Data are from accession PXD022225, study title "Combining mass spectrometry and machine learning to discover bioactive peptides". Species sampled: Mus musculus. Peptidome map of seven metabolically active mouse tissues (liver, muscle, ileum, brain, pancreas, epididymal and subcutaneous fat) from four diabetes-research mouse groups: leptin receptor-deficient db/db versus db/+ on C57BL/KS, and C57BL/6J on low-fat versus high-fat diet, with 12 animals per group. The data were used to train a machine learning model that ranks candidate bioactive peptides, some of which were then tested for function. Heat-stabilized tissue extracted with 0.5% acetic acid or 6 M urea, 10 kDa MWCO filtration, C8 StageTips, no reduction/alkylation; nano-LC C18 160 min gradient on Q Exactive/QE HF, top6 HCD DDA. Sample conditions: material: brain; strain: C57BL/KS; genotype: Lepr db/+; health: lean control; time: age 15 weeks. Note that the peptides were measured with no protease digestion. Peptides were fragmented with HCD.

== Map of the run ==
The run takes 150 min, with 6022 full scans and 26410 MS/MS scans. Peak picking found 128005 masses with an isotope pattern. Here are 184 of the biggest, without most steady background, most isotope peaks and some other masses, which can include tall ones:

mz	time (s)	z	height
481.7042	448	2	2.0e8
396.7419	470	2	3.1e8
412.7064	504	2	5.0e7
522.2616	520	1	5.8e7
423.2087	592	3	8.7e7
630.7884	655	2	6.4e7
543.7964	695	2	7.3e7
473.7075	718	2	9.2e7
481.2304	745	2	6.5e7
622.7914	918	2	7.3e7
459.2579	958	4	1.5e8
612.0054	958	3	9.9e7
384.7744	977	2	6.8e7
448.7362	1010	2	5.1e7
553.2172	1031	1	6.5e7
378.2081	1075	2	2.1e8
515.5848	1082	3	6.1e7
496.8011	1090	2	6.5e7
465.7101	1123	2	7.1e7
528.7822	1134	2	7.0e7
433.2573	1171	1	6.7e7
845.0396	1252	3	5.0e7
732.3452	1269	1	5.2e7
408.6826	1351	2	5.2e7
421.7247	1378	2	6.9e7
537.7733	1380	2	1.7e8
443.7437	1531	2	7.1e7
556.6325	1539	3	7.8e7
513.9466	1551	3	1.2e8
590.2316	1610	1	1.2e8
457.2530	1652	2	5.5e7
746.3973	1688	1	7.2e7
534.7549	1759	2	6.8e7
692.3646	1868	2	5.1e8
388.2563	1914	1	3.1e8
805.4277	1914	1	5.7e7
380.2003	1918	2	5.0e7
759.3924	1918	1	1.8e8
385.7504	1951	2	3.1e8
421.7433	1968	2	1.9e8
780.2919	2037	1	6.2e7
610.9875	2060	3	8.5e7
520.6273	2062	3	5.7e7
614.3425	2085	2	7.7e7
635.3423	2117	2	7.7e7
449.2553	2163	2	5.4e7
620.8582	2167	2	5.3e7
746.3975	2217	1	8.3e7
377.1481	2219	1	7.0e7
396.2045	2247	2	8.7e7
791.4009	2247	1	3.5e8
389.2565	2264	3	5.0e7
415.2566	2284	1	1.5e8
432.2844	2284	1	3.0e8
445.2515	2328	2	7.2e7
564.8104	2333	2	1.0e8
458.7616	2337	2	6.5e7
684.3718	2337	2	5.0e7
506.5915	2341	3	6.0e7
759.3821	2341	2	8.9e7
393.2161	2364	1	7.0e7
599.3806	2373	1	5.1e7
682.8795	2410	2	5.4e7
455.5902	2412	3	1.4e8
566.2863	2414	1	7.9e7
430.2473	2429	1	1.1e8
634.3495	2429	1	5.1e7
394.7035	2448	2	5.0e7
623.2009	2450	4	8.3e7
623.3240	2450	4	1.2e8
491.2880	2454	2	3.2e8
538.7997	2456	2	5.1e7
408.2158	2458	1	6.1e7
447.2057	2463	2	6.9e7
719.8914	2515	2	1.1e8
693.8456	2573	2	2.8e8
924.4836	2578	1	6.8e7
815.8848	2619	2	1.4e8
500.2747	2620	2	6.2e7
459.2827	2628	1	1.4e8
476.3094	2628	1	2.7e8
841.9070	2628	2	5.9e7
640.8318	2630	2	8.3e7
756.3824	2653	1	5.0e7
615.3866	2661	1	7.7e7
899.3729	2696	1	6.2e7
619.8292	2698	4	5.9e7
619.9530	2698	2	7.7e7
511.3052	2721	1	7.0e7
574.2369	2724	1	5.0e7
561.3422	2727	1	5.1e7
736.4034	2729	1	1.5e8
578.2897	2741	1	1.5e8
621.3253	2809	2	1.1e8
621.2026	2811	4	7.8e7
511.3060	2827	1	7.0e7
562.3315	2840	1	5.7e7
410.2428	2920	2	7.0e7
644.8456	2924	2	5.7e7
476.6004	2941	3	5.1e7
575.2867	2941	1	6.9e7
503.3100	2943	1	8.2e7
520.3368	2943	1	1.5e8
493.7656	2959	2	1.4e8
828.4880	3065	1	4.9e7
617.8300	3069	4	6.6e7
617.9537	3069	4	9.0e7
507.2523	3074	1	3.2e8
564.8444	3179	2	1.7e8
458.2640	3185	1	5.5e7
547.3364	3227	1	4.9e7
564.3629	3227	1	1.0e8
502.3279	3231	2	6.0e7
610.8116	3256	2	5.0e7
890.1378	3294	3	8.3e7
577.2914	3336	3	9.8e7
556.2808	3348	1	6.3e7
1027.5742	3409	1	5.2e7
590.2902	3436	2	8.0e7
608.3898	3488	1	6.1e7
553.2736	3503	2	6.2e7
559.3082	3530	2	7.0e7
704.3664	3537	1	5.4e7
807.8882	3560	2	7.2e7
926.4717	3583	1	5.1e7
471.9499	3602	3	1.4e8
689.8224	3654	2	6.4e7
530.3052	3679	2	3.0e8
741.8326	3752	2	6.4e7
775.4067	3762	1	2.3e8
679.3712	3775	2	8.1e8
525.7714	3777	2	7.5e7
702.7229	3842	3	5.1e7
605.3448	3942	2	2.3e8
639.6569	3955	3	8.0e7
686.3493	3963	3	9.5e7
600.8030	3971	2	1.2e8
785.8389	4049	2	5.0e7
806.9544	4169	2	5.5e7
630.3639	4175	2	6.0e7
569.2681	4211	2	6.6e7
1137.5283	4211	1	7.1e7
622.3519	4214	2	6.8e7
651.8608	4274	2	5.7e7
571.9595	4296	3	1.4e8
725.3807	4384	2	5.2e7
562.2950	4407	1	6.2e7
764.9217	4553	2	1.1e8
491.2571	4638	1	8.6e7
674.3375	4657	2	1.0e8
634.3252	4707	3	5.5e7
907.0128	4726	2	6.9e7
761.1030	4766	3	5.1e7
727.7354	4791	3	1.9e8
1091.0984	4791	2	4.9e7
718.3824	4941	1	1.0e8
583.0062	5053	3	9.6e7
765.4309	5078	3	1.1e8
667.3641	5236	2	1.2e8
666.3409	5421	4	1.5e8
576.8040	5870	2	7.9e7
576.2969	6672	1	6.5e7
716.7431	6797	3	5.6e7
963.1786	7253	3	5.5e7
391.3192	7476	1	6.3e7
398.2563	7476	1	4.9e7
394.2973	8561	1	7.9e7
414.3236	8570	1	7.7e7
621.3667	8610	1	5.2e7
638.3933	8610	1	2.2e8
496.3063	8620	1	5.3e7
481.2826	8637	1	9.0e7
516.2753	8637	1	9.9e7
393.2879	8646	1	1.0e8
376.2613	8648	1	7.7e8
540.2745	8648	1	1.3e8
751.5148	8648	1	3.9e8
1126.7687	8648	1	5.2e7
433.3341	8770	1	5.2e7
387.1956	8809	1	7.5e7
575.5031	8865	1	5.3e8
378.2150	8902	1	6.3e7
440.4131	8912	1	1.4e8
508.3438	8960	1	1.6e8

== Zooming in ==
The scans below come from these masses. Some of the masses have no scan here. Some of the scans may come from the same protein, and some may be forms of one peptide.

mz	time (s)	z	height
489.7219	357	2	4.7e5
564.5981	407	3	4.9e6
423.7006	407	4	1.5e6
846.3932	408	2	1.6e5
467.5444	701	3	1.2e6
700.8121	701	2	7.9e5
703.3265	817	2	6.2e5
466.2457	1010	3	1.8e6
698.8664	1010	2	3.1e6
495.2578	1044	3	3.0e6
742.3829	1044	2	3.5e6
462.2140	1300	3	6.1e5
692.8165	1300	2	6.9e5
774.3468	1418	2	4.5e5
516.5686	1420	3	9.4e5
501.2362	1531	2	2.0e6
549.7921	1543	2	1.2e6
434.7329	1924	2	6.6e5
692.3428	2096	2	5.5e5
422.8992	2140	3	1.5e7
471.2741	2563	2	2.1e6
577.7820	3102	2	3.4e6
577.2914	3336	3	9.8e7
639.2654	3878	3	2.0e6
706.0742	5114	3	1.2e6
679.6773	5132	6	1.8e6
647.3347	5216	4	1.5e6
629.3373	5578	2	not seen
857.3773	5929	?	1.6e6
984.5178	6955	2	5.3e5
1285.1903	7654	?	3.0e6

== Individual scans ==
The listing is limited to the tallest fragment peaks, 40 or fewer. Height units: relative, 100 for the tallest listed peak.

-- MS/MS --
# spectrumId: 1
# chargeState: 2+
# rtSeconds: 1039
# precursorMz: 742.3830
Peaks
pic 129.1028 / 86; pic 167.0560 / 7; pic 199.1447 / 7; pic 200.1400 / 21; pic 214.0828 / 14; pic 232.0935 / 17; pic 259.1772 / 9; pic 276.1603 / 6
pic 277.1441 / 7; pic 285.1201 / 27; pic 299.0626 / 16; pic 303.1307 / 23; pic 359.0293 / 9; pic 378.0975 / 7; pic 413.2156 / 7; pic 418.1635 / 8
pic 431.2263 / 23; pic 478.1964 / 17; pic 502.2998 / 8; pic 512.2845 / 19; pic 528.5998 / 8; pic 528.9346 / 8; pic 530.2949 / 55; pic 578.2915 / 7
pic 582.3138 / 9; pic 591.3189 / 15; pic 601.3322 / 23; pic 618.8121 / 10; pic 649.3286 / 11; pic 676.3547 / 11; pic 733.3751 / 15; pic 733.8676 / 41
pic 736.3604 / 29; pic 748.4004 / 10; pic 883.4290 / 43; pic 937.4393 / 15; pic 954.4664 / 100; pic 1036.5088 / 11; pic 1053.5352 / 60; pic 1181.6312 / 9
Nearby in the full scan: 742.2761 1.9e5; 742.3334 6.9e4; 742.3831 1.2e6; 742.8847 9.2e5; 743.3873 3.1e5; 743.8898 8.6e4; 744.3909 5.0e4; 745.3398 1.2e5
Plausible peptides:
- SGSAKVAFSATRSTN: 99%
From: Cerebellin-2 (Cbln2, Q8BGU2)
Peak annotations: 200.14: int. AK, 214.08: b3-H2O, 232.09: b3, 285.12: b4-H2O, 303.13: b4, 413.22: b5-H2O, 431.23: b5, 502.30: a6, 512.28: b6-H2O, 530.29: b6, 578.29: y5, 582.31: b12²⁺, 591.32: y11²⁺, 601.33: b7, 649.33: y6, 676.35: b14²⁺, 733.38: precursor-H2O²⁺, 733.87: precursor-NH3²⁺, 736.36: y7, 748.40: b8, 883.43: y8, 937.44: y9-NH3, 954.47: y9, 1036.51: y10-NH3, 1053.54: y10, 1181.63: y11

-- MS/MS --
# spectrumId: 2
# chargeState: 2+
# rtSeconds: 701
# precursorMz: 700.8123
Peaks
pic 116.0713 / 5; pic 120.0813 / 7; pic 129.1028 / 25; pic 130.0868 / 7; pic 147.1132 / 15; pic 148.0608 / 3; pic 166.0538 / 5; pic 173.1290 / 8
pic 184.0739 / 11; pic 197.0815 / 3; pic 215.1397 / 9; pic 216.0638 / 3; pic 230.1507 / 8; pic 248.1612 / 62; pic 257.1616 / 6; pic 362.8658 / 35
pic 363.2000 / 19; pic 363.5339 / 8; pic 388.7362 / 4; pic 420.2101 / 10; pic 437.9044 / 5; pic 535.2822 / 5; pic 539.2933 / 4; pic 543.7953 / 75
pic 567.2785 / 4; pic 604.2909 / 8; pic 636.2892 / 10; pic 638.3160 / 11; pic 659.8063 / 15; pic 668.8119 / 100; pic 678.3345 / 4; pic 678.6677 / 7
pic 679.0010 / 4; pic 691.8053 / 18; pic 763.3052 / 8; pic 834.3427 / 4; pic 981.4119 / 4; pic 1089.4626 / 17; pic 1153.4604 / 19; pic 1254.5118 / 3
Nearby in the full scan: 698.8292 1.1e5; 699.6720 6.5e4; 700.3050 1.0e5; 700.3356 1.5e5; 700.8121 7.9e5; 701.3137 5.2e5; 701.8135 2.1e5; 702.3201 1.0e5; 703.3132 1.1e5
Plausible peptides:
- ETRM[+15.9949]NDAFGDTK: 99%
From: Transcription intermediary factor 1-beta (Trim28, Q62318)
Peak annotations: 120.08: imm(F), 129.10: y1-H2O, 130.09: y1-NH3, 147.11: y1, 230.15: y2-H2O, 248.16: y2, 420.21: y4, 567.28: y5, 604.29: y11-CH4SO²⁺, 636.29: y11²⁺, 638.32: y6, 668.81: precursor-CH4SO²⁺, 691.81: precursor-H2O²⁺, 763.31: b6, 834.34: b7, 981.41: b8, 1089.46: b10-CH4SO, 1153.46: b10, 1254.51: b11

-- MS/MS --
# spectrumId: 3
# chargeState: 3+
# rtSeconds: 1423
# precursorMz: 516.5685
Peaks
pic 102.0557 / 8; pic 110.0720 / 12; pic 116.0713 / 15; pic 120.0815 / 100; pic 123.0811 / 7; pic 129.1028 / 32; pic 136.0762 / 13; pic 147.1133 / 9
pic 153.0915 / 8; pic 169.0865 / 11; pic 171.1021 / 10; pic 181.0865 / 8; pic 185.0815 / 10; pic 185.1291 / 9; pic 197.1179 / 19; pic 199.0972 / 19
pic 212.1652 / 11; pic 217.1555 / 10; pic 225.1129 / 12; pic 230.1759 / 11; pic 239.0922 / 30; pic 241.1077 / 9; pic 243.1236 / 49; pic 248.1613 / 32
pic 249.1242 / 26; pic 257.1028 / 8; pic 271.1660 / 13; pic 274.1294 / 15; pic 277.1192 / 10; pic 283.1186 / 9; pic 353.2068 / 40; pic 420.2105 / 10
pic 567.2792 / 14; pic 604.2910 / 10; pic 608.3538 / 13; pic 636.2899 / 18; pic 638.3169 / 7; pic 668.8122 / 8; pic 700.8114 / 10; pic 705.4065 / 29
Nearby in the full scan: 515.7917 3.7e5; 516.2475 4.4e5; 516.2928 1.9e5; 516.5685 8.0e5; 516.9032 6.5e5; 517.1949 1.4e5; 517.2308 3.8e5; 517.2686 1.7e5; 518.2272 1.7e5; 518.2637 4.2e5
Compared with scan 2, this peptide measures about 147.07 Da heavier. Recurring here: scan 2's y1, y2, y4, y5, y6 and y11²⁺.
Plausible peptides:
- FETRM[+15.9949]NDAFGDTK: 99%
From: Transcription intermediary factor 1-beta (Trim28, Q62318)
Peak annotations: 102.06: imm(E), 116.07: y2-NH3²⁺, 120.08: imm(F), 129.10: y1-H2O, 147.11: y1, 248.16: y2, 249.12: a2, 277.12: b2, 420.21: y4, 567.28: y5, 604.29: y11-CH4SO²⁺, 636.29: y11²⁺, 638.32: y6, 668.81: y12-CH4SO²⁺, 700.81: y12²⁺

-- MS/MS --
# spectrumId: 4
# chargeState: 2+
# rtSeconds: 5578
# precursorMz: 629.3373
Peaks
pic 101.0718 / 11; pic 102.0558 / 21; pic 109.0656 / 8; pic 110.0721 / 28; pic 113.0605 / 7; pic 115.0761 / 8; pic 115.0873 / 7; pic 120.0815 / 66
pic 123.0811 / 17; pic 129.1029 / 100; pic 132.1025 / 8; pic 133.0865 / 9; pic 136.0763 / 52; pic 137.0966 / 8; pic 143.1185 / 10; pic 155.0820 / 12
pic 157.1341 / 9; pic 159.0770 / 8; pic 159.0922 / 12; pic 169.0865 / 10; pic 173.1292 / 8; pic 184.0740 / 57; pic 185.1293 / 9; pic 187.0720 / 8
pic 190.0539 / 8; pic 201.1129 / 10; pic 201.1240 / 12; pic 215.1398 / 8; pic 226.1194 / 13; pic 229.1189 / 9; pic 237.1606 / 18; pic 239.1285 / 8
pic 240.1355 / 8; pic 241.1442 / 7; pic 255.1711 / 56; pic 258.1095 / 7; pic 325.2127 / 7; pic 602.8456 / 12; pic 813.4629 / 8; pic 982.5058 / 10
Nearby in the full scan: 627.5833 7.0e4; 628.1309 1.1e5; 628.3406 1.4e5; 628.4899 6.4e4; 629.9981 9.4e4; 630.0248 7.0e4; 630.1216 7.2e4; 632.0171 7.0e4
Plausible peptides: unknown

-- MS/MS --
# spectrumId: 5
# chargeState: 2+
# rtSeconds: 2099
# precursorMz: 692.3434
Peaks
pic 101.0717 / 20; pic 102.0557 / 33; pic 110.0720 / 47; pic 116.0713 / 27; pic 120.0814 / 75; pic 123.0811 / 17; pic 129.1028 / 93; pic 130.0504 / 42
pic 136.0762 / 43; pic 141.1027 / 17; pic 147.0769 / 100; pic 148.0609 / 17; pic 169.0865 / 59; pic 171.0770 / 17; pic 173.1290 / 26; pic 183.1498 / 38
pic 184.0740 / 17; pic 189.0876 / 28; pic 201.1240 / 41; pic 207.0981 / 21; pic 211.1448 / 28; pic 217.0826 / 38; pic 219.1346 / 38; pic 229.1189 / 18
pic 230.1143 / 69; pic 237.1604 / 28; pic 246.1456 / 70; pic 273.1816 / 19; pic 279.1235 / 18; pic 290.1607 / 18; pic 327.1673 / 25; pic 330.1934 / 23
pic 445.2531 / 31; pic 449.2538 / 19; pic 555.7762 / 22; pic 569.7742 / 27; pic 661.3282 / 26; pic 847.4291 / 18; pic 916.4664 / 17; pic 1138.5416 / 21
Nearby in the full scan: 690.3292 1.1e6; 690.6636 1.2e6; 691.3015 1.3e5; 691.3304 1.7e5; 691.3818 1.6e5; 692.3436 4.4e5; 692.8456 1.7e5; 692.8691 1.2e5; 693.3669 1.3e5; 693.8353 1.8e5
Plausible peptides:
- DDHDTVDKIVVQ: 60%
From: Heterogeneous nuclear ribonucleoprotein A3 (Gm6793, B2RXM2), if the peptide is right
Peak annotations: 101.07: imm(Q), 110.07: imm(H), 130.05: y1-NH3, 147.08: y1, 229.12: y2-NH3, 246.15: y2, 569.77: b10²⁺, 1138.54: b10

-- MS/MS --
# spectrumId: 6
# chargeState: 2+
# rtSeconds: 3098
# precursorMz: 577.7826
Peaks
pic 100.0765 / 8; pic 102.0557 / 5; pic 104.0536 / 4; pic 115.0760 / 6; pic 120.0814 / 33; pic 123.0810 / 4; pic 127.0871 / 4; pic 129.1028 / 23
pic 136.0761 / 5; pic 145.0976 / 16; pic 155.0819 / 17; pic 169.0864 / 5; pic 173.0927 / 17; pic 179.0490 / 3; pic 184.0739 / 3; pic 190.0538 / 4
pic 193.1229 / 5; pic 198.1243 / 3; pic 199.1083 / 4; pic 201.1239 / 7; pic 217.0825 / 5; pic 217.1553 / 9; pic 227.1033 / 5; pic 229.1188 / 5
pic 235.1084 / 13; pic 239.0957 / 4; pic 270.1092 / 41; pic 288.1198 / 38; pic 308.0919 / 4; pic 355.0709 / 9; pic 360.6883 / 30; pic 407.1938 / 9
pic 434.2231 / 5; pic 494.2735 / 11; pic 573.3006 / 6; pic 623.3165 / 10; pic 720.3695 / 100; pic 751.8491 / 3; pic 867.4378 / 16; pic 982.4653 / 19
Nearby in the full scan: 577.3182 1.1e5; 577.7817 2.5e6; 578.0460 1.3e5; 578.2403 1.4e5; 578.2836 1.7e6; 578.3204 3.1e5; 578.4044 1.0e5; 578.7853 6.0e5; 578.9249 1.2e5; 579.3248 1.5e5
Plausible peptides:
- ATDFPEATRF: 99%
From: Potassium voltage-gated channel subfamily B member 1 (Kcnb1, Q03717)
Peak annotations: 102.06: imm(E), 120.08: imm(F), 145.10: a2, 155.08: b2-H2O, 173.09: b2, 199.11: int. PE-CO, 217.08: int. TD, 227.10: int. PE, 270.11: b3-H2O, 288.12: b3, 360.69: y6²⁺, 434.22: y7²⁺, 494.27: y4, 623.32: y5, 720.37: y6, 867.44: y7, 982.47: y8

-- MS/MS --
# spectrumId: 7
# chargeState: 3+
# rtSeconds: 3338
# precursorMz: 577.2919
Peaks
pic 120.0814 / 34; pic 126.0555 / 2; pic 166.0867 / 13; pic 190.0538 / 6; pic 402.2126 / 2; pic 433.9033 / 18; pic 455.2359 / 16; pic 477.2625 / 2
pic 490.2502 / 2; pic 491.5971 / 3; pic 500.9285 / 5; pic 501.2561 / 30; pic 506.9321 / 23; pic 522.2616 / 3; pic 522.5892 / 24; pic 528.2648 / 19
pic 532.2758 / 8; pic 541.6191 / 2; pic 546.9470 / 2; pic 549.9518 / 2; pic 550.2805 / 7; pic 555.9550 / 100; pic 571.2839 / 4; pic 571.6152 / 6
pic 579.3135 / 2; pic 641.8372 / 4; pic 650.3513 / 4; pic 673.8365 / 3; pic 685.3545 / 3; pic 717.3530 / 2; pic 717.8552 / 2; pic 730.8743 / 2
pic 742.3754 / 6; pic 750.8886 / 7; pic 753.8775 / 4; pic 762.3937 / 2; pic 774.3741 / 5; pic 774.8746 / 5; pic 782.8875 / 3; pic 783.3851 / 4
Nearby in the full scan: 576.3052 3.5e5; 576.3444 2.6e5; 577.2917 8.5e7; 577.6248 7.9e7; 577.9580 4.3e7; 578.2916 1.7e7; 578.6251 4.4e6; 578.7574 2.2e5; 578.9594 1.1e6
Plausible peptides:
- [+42.0106]-M[+15.9949]NYLRRRLSDSNF: 60%
From: Synapsin-1 (Syn1, O88935), if the peptide is right
Peak annotations: 120.08: imm(F), 166.09: y1, 190.05: b1, 555.96: precursor-CH4SO³⁺, 571.28: precursor-H2O³⁺, 571.62: precursor-NH3³⁺, 673.84: b10-NH3²⁺, 717.35: b11-NH3²⁺, 717.86: b11-NH3²⁺+i, 762.39: y12-NH3²⁺, 774.37: b12-NH3²⁺, 774.87: b12-NH3²⁺+i, 782.89: b12²⁺, 783.39: b12²⁺+i

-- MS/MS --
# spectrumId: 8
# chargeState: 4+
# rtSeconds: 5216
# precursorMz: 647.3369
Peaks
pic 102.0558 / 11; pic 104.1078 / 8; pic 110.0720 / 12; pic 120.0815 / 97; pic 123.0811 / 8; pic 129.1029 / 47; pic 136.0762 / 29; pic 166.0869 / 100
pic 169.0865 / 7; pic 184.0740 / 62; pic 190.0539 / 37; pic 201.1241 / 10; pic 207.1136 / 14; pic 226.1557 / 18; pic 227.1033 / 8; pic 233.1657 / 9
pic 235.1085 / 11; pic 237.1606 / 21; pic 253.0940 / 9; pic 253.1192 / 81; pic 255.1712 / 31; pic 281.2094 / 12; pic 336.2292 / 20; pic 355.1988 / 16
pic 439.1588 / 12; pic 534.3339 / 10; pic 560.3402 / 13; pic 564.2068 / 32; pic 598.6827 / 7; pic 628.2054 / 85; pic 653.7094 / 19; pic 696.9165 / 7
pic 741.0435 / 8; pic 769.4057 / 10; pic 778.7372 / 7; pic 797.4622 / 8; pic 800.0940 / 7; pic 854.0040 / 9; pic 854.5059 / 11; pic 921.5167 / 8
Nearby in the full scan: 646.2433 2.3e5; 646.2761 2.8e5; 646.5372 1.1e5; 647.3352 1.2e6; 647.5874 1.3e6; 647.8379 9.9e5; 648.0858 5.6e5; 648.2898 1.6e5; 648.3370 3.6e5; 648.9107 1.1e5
Plausible peptides:
- [+42.0106]-M[+15.9949]EGHDPKEPEQLRKLFIGGLSF: 60%
From: Heterogeneous nuclear ribonucleoprotein A3 (Gm6793, B2RXM2), if the peptide is right
Peak annotations: 102.06: imm(E), 110.07: imm(H), 120.08: imm(F), 166.09: y1, 190.05: b1, 201.12: int. LS, 226.16: int. PK, 227.10: int. EP, 235.11: y2-H2O, 253.09: int. HD, 253.12: y2, 355.20: int. PKE, 439.16: int. EGHD, 560.34: y10-H2O²⁺, 564.21: b5-CH4SO, 628.21: b5, 653.71: y17³⁺, 741.04: b19³⁺, 778.74: b20³⁺

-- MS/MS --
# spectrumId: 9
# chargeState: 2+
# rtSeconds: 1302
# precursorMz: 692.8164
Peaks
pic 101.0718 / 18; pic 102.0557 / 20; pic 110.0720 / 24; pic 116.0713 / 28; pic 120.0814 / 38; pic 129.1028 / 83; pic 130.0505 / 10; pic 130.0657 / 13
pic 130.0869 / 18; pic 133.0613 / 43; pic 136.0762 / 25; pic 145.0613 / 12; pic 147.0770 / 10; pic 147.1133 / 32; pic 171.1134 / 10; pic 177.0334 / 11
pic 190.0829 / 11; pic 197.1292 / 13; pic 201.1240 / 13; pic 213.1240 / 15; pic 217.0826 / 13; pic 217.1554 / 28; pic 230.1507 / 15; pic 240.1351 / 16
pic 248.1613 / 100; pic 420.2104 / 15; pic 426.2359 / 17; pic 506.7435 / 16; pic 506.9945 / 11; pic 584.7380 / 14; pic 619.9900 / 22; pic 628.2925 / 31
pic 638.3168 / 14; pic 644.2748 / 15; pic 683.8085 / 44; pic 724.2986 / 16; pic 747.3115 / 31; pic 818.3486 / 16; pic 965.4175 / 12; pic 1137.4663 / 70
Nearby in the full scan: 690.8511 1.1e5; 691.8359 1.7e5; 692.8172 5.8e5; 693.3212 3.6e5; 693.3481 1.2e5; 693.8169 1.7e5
Against scan 2, this peptide measures about 15.99 Da lighter. Shared peaks include scan 2's y1, y2, y4 and y6. Shifted by that mass, divided by the ion's charge: scan 2's b6 to 747.31, b7 to 818.35, b8 to 965.42, b10 to 1137.47, y11²⁺ to 628.29.
Plausible peptides:
- ETRMNDAFGDTK: 99%
From: Transcription intermediary factor 1-beta (Trim28, Q62318)
Peak annotations: 102.06: a1, 120.08: imm(F), 129.10: y1-H2O, 130.09: y1-NH3, 147.11: y1, 217.08: int. DT, 230.15: y2-H2O, 248.16: y2, 420.21: y4, 628.29: y11²⁺, 638.32: y6, 683.81: precursor-H2O²⁺, 747.31: b6, 818.35: b7, 965.42: b8, 1137.47: b10

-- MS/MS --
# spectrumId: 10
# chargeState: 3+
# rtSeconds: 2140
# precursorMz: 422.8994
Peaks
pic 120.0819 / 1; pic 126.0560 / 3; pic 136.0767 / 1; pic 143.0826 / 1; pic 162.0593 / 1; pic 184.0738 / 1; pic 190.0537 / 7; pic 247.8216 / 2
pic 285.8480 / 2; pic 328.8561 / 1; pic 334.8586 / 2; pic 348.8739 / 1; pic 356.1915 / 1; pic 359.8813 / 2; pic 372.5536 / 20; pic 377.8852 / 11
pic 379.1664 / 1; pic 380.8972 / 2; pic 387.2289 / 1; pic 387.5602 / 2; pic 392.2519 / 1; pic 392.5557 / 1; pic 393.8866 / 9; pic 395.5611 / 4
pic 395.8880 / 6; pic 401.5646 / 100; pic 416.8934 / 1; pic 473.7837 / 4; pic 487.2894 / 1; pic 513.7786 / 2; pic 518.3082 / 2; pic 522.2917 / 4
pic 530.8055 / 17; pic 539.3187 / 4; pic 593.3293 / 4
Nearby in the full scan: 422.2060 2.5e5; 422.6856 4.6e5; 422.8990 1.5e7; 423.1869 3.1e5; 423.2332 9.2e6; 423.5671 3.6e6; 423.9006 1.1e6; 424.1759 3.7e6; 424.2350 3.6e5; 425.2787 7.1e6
Plausible peptides:
- [+42.0106]-M[+15.9949]NYLRRRLS: 60%
From: Synapsin-1 (Syn1, O88935), if the peptide is right
Peak annotations: 136.08: imm(Y), 162.06: a1, 190.05: b1, 359.88: y8³⁺, 392.25: y6-NH3²⁺, 401.56: precursor-CH4SO³⁺, 416.89: precursor-H2O³⁺, 473.78: y7-NH3²⁺, 530.81: y8-NH3²⁺, 539.32: y8²⁺

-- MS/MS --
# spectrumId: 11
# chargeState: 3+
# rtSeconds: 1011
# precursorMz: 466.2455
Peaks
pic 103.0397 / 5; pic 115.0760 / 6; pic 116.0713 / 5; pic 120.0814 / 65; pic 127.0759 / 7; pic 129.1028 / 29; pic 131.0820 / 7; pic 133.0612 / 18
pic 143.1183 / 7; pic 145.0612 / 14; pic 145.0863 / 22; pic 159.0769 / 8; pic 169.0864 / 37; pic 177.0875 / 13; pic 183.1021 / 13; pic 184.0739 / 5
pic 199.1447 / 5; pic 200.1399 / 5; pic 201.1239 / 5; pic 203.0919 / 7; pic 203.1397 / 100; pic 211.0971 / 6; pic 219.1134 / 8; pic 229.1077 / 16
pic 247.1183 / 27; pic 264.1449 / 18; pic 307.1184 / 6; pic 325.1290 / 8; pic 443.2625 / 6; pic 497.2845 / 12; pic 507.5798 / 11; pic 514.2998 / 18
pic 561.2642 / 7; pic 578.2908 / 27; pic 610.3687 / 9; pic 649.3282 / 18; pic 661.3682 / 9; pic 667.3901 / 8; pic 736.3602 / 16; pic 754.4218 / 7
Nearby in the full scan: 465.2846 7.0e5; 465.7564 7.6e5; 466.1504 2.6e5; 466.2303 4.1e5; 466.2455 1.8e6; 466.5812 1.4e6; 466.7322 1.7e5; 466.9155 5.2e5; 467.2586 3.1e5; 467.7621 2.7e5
Against scan 1, this peptide measures about 87.04 Da lighter. Recurring here: that scan's y5, y6 and y7. Shifted by that mass: scan 1's b3 to 145.06 (b2 here), b6 to 443.26 (b5 here), b7 to 514.30 (b6 here), b8 to 661.37 (b7 here).
Plausible peptides:
- GSAKVAFSATRSTN: 99%
From: Cerebellin-2 (Cbln2, Q8BGU2)
Peak annotations: 120.08: imm(F), 133.06: y1, 145.06: b2, 443.26: b5, 514.30: b6, 561.26: y5-NH3, 578.29: y5, 649.33: y6, 661.37: b7, 736.36: y7

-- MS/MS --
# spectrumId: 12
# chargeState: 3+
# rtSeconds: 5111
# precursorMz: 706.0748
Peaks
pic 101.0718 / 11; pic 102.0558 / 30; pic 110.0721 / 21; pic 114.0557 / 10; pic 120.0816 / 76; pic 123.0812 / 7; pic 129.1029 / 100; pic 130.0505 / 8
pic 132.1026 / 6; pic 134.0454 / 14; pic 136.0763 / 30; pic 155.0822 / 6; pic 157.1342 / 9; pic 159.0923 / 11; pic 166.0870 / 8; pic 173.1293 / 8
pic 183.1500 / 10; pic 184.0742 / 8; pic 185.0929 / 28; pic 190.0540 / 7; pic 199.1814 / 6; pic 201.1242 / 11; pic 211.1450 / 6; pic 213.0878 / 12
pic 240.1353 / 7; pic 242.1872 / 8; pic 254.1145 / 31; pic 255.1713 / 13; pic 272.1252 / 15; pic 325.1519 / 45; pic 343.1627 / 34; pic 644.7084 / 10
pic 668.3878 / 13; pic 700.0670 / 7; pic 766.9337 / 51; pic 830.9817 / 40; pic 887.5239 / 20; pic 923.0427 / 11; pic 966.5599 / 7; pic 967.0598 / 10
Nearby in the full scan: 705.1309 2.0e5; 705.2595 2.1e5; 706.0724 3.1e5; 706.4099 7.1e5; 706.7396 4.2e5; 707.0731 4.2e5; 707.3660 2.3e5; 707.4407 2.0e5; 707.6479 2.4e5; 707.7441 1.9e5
Plausible peptides:
- [+42.0106]-AASAIKGLSALRSSTGRPIAF: 90%
From: SRA stem-loop-interacting RNA-binding protein, mitochondrial (Slirp, Q9D8T7)
Peak annotations: 114.06: b1, 120.08: imm(F), 166.09: y1, 173.13: int. LS-CO, 183.15: int. PI-CO, 185.09: b2, 201.12: int. LS, 211.15: int. PI, 242.19: int. IK, 254.11: b3-H2O, 272.13: b3, 325.15: b4-H2O, 343.16: b4, 644.71: y19³⁺, 668.39: y20³⁺, 700.07: precursor-H2O³⁺, 766.93: y15²⁺, 830.98: y16²⁺, 887.52: y17²⁺, 923.04: y18²⁺, 966.56: y19²⁺, 967.06: b20-H2O²⁺

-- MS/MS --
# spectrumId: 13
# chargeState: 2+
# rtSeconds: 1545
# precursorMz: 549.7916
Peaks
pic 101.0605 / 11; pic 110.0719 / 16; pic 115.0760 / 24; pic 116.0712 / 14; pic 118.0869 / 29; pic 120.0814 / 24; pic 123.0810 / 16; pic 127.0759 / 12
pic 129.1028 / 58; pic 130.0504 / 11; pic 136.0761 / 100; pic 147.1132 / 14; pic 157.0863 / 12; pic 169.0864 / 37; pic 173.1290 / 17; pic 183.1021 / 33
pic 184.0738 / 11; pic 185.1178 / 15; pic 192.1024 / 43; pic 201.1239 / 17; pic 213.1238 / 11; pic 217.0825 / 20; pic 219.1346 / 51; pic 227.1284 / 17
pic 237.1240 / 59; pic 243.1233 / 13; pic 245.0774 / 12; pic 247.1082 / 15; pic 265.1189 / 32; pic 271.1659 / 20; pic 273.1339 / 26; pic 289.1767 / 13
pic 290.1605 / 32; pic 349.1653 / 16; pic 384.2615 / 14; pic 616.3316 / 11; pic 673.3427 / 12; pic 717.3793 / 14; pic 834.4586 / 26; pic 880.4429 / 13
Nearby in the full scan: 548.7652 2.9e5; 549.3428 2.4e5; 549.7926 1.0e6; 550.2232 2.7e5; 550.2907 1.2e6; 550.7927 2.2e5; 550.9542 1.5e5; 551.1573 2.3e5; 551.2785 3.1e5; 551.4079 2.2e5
Plausible peptides:
- YTASKTEVTV: 70%
From: Protein shisa-6 (Shisa6, Q3UH99), if the peptide is right
Peak annotations: 118.09: y1, 136.08: imm(Y), 201.12: y2-H2O, 219.13: y2, 237.12: a2, 247.11: b2-H2O, 265.12: b2, 834.46: y8, 880.44: b8

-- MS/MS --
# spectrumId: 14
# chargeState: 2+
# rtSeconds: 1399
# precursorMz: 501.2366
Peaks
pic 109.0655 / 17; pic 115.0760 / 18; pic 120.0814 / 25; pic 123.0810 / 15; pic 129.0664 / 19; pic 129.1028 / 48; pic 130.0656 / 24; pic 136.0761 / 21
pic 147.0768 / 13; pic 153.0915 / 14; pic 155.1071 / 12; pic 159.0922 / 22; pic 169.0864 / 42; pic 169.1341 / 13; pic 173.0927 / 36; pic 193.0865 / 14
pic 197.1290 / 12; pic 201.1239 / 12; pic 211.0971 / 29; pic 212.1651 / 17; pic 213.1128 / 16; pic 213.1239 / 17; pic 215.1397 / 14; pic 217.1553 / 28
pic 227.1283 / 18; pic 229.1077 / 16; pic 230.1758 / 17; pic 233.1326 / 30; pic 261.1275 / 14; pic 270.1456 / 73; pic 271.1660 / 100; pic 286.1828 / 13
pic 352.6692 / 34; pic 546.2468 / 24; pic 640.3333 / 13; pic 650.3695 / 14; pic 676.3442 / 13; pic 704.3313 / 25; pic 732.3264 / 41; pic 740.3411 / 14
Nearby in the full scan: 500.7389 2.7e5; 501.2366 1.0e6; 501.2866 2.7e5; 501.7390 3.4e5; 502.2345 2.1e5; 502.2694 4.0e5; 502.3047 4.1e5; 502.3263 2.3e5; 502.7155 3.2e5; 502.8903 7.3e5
Plausible peptides: no confident match

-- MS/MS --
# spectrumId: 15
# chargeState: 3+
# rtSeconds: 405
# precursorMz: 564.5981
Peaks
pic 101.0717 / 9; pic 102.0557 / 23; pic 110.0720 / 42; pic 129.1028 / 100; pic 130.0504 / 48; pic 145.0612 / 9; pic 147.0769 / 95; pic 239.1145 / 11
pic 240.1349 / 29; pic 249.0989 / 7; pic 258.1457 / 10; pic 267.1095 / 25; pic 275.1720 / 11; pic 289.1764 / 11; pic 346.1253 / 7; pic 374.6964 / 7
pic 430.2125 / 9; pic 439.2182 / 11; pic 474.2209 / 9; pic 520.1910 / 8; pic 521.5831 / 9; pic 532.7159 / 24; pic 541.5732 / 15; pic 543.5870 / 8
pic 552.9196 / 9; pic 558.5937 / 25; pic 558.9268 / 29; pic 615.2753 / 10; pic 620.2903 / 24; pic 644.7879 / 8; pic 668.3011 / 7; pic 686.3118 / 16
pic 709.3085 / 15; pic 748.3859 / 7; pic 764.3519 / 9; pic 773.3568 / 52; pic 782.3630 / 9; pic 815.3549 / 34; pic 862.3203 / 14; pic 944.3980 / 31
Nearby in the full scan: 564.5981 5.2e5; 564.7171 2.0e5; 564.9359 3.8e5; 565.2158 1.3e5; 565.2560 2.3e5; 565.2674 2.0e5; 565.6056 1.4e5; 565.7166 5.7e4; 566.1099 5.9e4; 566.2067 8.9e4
Plausible peptides:
- EAREEAEEKSEEKQ: 98%
From: Ran-specific GTPase-activating protein (Ranbp1, P34022)
Peak annotations: 101.07: imm(Q), 102.06: a1, 130.05: y1-NH3, 147.08: y1, 258.15: y2-NH3, 275.17: y2, 346.13: int. SEE, 374.70: y6²⁺, 430.21: y7-H2O²⁺, 439.22: y7²⁺, 474.22: int. EEKS, 521.58: y13³⁺, 558.59: precursor-H2O³⁺, 558.93: precursor-NH3³⁺, 615.28: b5, 620.29: y5, 644.79: b11²⁺, 668.30: y11²⁺, 686.31: b6, 709.31: b12²⁺, 748.39: y6, 764.35: b13-H2O²⁺, 773.36: b13²⁺, 815.35: b7, 944.40: b8

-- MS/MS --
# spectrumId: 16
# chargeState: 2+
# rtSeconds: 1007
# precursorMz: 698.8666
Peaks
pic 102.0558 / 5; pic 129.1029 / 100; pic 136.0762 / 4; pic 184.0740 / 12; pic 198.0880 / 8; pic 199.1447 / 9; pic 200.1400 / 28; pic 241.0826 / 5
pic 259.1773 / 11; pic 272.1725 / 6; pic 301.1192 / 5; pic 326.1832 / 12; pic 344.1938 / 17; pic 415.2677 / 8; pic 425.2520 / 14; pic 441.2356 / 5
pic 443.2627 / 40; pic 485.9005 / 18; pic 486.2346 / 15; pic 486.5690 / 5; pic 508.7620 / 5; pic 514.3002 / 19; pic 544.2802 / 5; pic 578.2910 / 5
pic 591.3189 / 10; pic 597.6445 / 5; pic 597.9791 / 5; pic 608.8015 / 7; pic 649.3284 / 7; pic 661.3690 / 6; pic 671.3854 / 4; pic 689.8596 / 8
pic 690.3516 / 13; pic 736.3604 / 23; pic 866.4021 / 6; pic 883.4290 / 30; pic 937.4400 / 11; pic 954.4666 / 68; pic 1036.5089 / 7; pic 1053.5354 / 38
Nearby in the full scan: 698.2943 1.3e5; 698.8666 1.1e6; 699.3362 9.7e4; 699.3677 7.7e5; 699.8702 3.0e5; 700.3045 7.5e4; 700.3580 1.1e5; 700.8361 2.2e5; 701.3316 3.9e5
The same neutral mass as scan 11, at another charge and at about the same time. Recurring here: that scan's b5, b6, b7, y5, y6 and y7.
Plausible peptides:
- GSAKVAFSATRSTN: 99%
From: Cerebellin-2 (Cbln2, Q8BGU2)
Peak annotations: 198.09: b3-H2O, 200.14: int. AK, 326.18: b4-H2O, 344.19: b4, 415.27: a5, 425.25: b5-H2O, 443.26: b5, 514.30: b6, 578.29: y5, 591.32: y11²⁺, 649.33: y6, 661.37: b7, 689.86: precursor-H2O²⁺, 690.35: precursor-NH3²⁺, 736.36: y7, 866.40: y8-NH3, 883.43: y8, 937.44: y9-NH3, 954.47: y9, 1036.51: y10-NH3, 1053.54: y10

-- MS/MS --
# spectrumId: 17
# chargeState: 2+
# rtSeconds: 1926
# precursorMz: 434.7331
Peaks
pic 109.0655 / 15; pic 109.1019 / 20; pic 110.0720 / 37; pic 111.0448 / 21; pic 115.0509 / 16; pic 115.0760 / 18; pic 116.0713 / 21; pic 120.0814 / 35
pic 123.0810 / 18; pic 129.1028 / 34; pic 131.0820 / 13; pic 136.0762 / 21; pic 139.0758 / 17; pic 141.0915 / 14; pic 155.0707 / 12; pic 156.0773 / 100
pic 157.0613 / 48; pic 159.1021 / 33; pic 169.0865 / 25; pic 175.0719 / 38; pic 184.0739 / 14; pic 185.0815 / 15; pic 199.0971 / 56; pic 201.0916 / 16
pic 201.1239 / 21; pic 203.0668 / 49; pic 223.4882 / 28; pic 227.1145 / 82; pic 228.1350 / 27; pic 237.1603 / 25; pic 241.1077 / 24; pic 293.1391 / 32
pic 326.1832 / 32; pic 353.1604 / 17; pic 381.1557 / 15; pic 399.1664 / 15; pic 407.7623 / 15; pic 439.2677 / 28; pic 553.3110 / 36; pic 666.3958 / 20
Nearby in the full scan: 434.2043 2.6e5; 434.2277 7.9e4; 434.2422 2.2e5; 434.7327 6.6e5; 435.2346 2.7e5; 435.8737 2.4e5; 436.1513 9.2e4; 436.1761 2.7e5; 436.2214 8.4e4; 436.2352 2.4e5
Plausible peptides:
- SDLNLVAH: 99%
From: Synapsin-1 (Syn1, O88935)
Peak annotations: 110.07: imm(H), 156.08: y1, 175.07: a2, 203.07: b2, 227.11: y2, 326.18: y3, 439.27: y4, 553.31: y5, 666.40: y6

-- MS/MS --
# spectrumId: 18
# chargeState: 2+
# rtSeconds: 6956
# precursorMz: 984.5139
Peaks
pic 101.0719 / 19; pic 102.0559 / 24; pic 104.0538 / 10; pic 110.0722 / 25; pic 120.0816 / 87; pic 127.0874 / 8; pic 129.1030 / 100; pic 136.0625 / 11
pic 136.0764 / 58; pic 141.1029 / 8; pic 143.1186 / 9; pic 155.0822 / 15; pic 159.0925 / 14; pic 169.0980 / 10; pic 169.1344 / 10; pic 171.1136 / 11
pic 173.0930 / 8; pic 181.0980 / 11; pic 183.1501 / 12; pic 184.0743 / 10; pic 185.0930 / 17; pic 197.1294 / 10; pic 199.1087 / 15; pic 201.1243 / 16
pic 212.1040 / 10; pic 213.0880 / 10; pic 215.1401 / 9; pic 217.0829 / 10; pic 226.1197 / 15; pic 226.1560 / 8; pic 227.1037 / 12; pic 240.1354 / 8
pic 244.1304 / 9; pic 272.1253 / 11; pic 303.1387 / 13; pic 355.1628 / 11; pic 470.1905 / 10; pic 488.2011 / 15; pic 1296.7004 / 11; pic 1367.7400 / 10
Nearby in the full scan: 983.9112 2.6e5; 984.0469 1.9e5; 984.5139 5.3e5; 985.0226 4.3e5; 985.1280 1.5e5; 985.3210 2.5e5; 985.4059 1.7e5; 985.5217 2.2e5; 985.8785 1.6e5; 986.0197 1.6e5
Plausible peptides:
- [+42.0106]-AASTDIAGLEESFRKFAI: 90%
From: Tubulin polymerization-promoting protein family member 3 (Tppp3, Q9CRB6)
Peak annotations: 102.06: imm(E), 120.08: imm(F), 185.09: b2, 244.13: a3, 272.13: b3, 355.16: b4-H2O, 470.19: b5-H2O, 488.20: b5, 1296.70: y11, 1367.74: y12

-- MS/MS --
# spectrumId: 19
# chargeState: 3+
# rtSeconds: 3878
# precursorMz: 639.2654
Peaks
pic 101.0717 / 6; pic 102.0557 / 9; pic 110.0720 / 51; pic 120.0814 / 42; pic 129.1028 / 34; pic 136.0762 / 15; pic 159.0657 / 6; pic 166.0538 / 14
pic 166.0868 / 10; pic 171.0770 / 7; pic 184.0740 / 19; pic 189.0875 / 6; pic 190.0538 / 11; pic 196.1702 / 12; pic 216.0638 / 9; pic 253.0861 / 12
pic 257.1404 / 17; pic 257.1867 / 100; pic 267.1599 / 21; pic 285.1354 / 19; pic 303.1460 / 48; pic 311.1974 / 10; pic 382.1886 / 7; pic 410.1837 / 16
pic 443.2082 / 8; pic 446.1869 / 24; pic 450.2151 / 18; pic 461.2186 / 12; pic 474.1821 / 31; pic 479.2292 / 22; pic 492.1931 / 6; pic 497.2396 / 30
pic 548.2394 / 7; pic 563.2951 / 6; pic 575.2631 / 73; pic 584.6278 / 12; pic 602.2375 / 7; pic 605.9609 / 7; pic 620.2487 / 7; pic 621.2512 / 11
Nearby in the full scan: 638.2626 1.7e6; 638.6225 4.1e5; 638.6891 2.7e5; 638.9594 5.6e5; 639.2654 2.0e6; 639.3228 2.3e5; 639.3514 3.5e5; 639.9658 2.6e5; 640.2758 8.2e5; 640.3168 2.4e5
Plausible peptides: none found

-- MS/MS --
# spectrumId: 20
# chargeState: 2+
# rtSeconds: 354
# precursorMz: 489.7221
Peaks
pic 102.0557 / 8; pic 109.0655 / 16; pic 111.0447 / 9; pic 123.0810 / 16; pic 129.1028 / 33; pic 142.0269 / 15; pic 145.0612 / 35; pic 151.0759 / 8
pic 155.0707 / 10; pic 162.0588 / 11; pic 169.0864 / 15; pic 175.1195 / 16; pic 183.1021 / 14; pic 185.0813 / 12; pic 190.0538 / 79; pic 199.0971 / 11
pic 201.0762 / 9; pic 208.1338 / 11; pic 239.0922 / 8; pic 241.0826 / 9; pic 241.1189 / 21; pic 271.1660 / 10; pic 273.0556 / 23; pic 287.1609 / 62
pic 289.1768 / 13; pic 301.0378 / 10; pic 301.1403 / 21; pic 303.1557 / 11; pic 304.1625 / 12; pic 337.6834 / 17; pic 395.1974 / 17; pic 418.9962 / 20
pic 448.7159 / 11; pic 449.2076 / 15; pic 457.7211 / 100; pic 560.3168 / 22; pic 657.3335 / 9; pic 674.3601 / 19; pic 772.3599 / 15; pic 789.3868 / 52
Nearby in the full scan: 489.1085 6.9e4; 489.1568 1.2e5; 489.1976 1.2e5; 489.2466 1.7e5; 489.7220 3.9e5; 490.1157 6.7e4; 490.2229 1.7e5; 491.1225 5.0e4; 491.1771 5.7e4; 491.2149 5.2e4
Plausible peptides:
- [+42.0106]-M[+15.9949]DNAGKER: 99%
From: Beta-soluble NSF attachment protein (Napb, P28663)
Peak annotations: 102.06: imm(E), 162.06: a1, 175.12: y1, 190.05: b1, 241.08: b2-CH4SO, 304.16: y2, 337.68: y6²⁺, 395.20: y7²⁺, 457.72: precursor-CH4SO²⁺, 560.32: y5, 657.33: y6-NH3, 674.36: y6, 772.36: y7-NH3, 789.39: y7

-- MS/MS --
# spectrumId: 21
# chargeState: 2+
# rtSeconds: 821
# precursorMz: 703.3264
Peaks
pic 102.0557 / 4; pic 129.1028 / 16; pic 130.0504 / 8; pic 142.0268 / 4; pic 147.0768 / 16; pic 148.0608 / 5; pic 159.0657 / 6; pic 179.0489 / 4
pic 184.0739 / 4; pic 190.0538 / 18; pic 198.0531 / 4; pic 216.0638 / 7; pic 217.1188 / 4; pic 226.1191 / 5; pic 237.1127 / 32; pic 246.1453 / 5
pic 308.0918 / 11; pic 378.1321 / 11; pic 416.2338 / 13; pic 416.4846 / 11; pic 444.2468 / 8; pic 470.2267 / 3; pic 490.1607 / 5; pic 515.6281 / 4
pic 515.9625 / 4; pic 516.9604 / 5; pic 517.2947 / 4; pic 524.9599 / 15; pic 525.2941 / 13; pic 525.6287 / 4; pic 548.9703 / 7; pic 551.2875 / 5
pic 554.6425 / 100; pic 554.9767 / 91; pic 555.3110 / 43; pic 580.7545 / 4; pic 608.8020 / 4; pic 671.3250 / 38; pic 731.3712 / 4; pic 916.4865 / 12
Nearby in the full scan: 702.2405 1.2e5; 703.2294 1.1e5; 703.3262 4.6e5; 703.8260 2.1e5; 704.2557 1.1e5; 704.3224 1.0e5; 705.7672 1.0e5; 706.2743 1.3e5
Relative to scan 20, this peptide measures about 427.21 Da heavier. Recurring here: scan 20's b1. Shifted by that mass, divided by the ion's charge: that scan's y2 to 731.37 (y6 here), y6²⁺ to 551.29 (y10²⁺ here), y7²⁺ to 608.80 (y11²⁺ here).
Plausible peptides:
- [+42.0106]-M[+15.9949]DNAGKEREAVQ: 90%
From: Beta-soluble NSF attachment protein (Napb, P28663)
Peak annotations: 102.06: imm(E), 130.05: y1-NH3, 147.08: y1, 190.05: b1, 246.15: y2, 490.16: b4, 551.29: y10²⁺, 580.75: b10²⁺, 608.80: y11²⁺, 671.33: precursor-CH4SO²⁺, 731.37: y6, 916.49: y8

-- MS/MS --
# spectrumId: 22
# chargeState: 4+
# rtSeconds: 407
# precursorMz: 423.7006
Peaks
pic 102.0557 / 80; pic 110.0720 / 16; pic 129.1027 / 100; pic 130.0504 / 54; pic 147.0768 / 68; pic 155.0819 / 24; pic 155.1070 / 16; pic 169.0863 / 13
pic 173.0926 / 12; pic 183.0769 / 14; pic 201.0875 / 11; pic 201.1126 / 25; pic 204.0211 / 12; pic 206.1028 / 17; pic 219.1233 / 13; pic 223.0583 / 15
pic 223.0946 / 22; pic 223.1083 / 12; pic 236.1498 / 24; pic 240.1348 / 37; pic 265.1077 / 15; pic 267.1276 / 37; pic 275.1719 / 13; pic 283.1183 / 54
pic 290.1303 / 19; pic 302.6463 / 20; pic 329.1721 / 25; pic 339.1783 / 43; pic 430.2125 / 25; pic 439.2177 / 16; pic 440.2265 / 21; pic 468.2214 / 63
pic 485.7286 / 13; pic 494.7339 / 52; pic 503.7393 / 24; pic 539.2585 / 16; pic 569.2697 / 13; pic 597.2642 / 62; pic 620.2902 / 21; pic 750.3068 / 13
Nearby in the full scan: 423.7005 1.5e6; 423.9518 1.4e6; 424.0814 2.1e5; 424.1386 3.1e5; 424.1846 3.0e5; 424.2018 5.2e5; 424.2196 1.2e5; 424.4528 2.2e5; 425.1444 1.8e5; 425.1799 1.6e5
Same neutral mass as scan 15, in a different charge state and at about the same time. The peaks in common include scan 15's y1, y2, y5 and y7²⁺.
Plausible peptides:
- EAREEAEEKSEEKQ: 99%
From: Ran-specific GTPase-activating protein (Ranbp1, P34022)
Peak annotations: 102.06: a1, 130.05: y1-NH3, 147.08: y1, 173.09: a2, 183.08: b2-H2O, 201.09: b2, 275.17: y2, 339.18: b3-H2O, 430.21: y7-H2O²⁺, 439.22: y7²⁺, 468.22: b4-H2O, 494.73: y8-H2O²⁺, 503.74: y8²⁺, 539.26: y9²⁺, 597.26: b5-H2O, 620.29: y5

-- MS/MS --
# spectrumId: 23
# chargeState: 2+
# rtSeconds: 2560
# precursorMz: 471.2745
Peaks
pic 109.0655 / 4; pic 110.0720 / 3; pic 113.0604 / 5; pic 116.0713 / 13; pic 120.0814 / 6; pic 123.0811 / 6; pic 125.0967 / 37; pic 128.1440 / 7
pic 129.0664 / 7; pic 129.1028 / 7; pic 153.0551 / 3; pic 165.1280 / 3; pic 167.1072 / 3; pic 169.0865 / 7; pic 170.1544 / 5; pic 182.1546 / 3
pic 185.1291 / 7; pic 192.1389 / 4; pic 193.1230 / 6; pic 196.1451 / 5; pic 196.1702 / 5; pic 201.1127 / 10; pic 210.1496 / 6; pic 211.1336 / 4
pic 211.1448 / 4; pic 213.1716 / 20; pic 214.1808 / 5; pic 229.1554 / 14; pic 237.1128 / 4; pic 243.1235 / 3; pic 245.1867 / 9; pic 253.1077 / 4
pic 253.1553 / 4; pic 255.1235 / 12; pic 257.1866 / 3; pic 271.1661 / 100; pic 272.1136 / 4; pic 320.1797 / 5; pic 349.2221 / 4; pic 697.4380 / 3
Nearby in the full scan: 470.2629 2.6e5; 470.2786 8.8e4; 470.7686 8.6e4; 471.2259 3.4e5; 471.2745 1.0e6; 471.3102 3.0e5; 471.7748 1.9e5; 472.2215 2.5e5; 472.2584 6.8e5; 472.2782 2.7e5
Plausible peptides: no reliable match

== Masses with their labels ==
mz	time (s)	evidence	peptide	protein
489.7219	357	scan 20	[+42.0106]-M[+15.9949]DNAGKER	Napb
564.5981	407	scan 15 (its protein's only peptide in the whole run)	EAREEAEEKSEEKQ	Ranbp1 (rests on one peptide)
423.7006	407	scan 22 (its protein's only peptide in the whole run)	EAREEAEEKSEEKQ	Ranbp1 (rests on one peptide)
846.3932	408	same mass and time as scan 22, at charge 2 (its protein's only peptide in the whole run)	EAREEAEEKSEEKQ	Ranbp1 (rests on one peptide)
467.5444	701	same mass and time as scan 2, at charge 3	ETRM[+15.9949]NDAFGDTK	Trim28
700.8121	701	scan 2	ETRM[+15.9949]NDAFGDTK	Trim28
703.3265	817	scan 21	[+42.0106]-M[+15.9949]DNAGKEREAVQ	Napb
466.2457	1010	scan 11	GSAKVAFSATRSTN	Cbln2
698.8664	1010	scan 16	GSAKVAFSATRSTN	Cbln2
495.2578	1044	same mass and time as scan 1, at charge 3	SGSAKVAFSATRSTN	Cbln2
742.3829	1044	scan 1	SGSAKVAFSATRSTN	Cbln2
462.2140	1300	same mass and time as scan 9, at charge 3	ETRMNDAFGDTK	Trim28
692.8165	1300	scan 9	ETRMNDAFGDTK	Trim28
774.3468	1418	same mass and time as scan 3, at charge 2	FETRM[+15.9949]NDAFGDTK	Trim28
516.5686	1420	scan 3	FETRM[+15.9949]NDAFGDTK	Trim28
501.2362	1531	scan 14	unassigned	-
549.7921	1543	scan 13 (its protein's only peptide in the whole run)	YTASKTEVTV (uncertain)	Shisa6, if the peptide is right (rests on one peptide)
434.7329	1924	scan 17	SDLNLVAH	Syn1
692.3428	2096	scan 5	DDHDTVDKIVVQ (uncertain)	Heterogeneous nuclear ribonucleoprotein A3 (B2RXM2), if the peptide is right
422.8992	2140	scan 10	[+42.0106]-M[+15.9949]NYLRRRLS (uncertain)	Syn1, if the peptide is right
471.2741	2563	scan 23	unassigned	-
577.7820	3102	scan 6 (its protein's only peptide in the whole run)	ATDFPEATRF	Kcnb1 (rests on one peptide)
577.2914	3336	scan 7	[+42.0106]-M[+15.9949]NYLRRRLSDSNF (uncertain)	Syn1, if the peptide is right
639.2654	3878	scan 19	unassigned	-
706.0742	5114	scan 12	[+42.0106]-AASAIKGLSALRSSTGRPIAF	Slirp
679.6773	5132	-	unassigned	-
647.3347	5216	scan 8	[+42.0106]-M[+15.9949]EGHDPKEPEQLRKLFIGGLSF (uncertain)	Heterogeneous nuclear ribonucleoprotein A3 (B2RXM2), if the peptide is right
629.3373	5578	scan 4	unassigned	-
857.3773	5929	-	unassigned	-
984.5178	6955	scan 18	[+42.0106]-AASTDIAGLEESFRKFAI	Tppp3
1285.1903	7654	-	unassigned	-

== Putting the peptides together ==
- Scans 1, 11 and 16: 2 peptides of Cerebellin-2 (Cbln2, Q8BGU2). These scans cover residues 88-102 of its 224 residues.
- Scans 2, 3 and 9: 2 peptides of Transcription intermediary factor 1-beta (Trim28, Q62318). These scans cover residues 792-804 of its 834 residues.
- Scans 20 and 21: 2 peptides of Beta-soluble NSF attachment protein (Napb, P28663). These scans cover residues 1-12 of its 298 residues.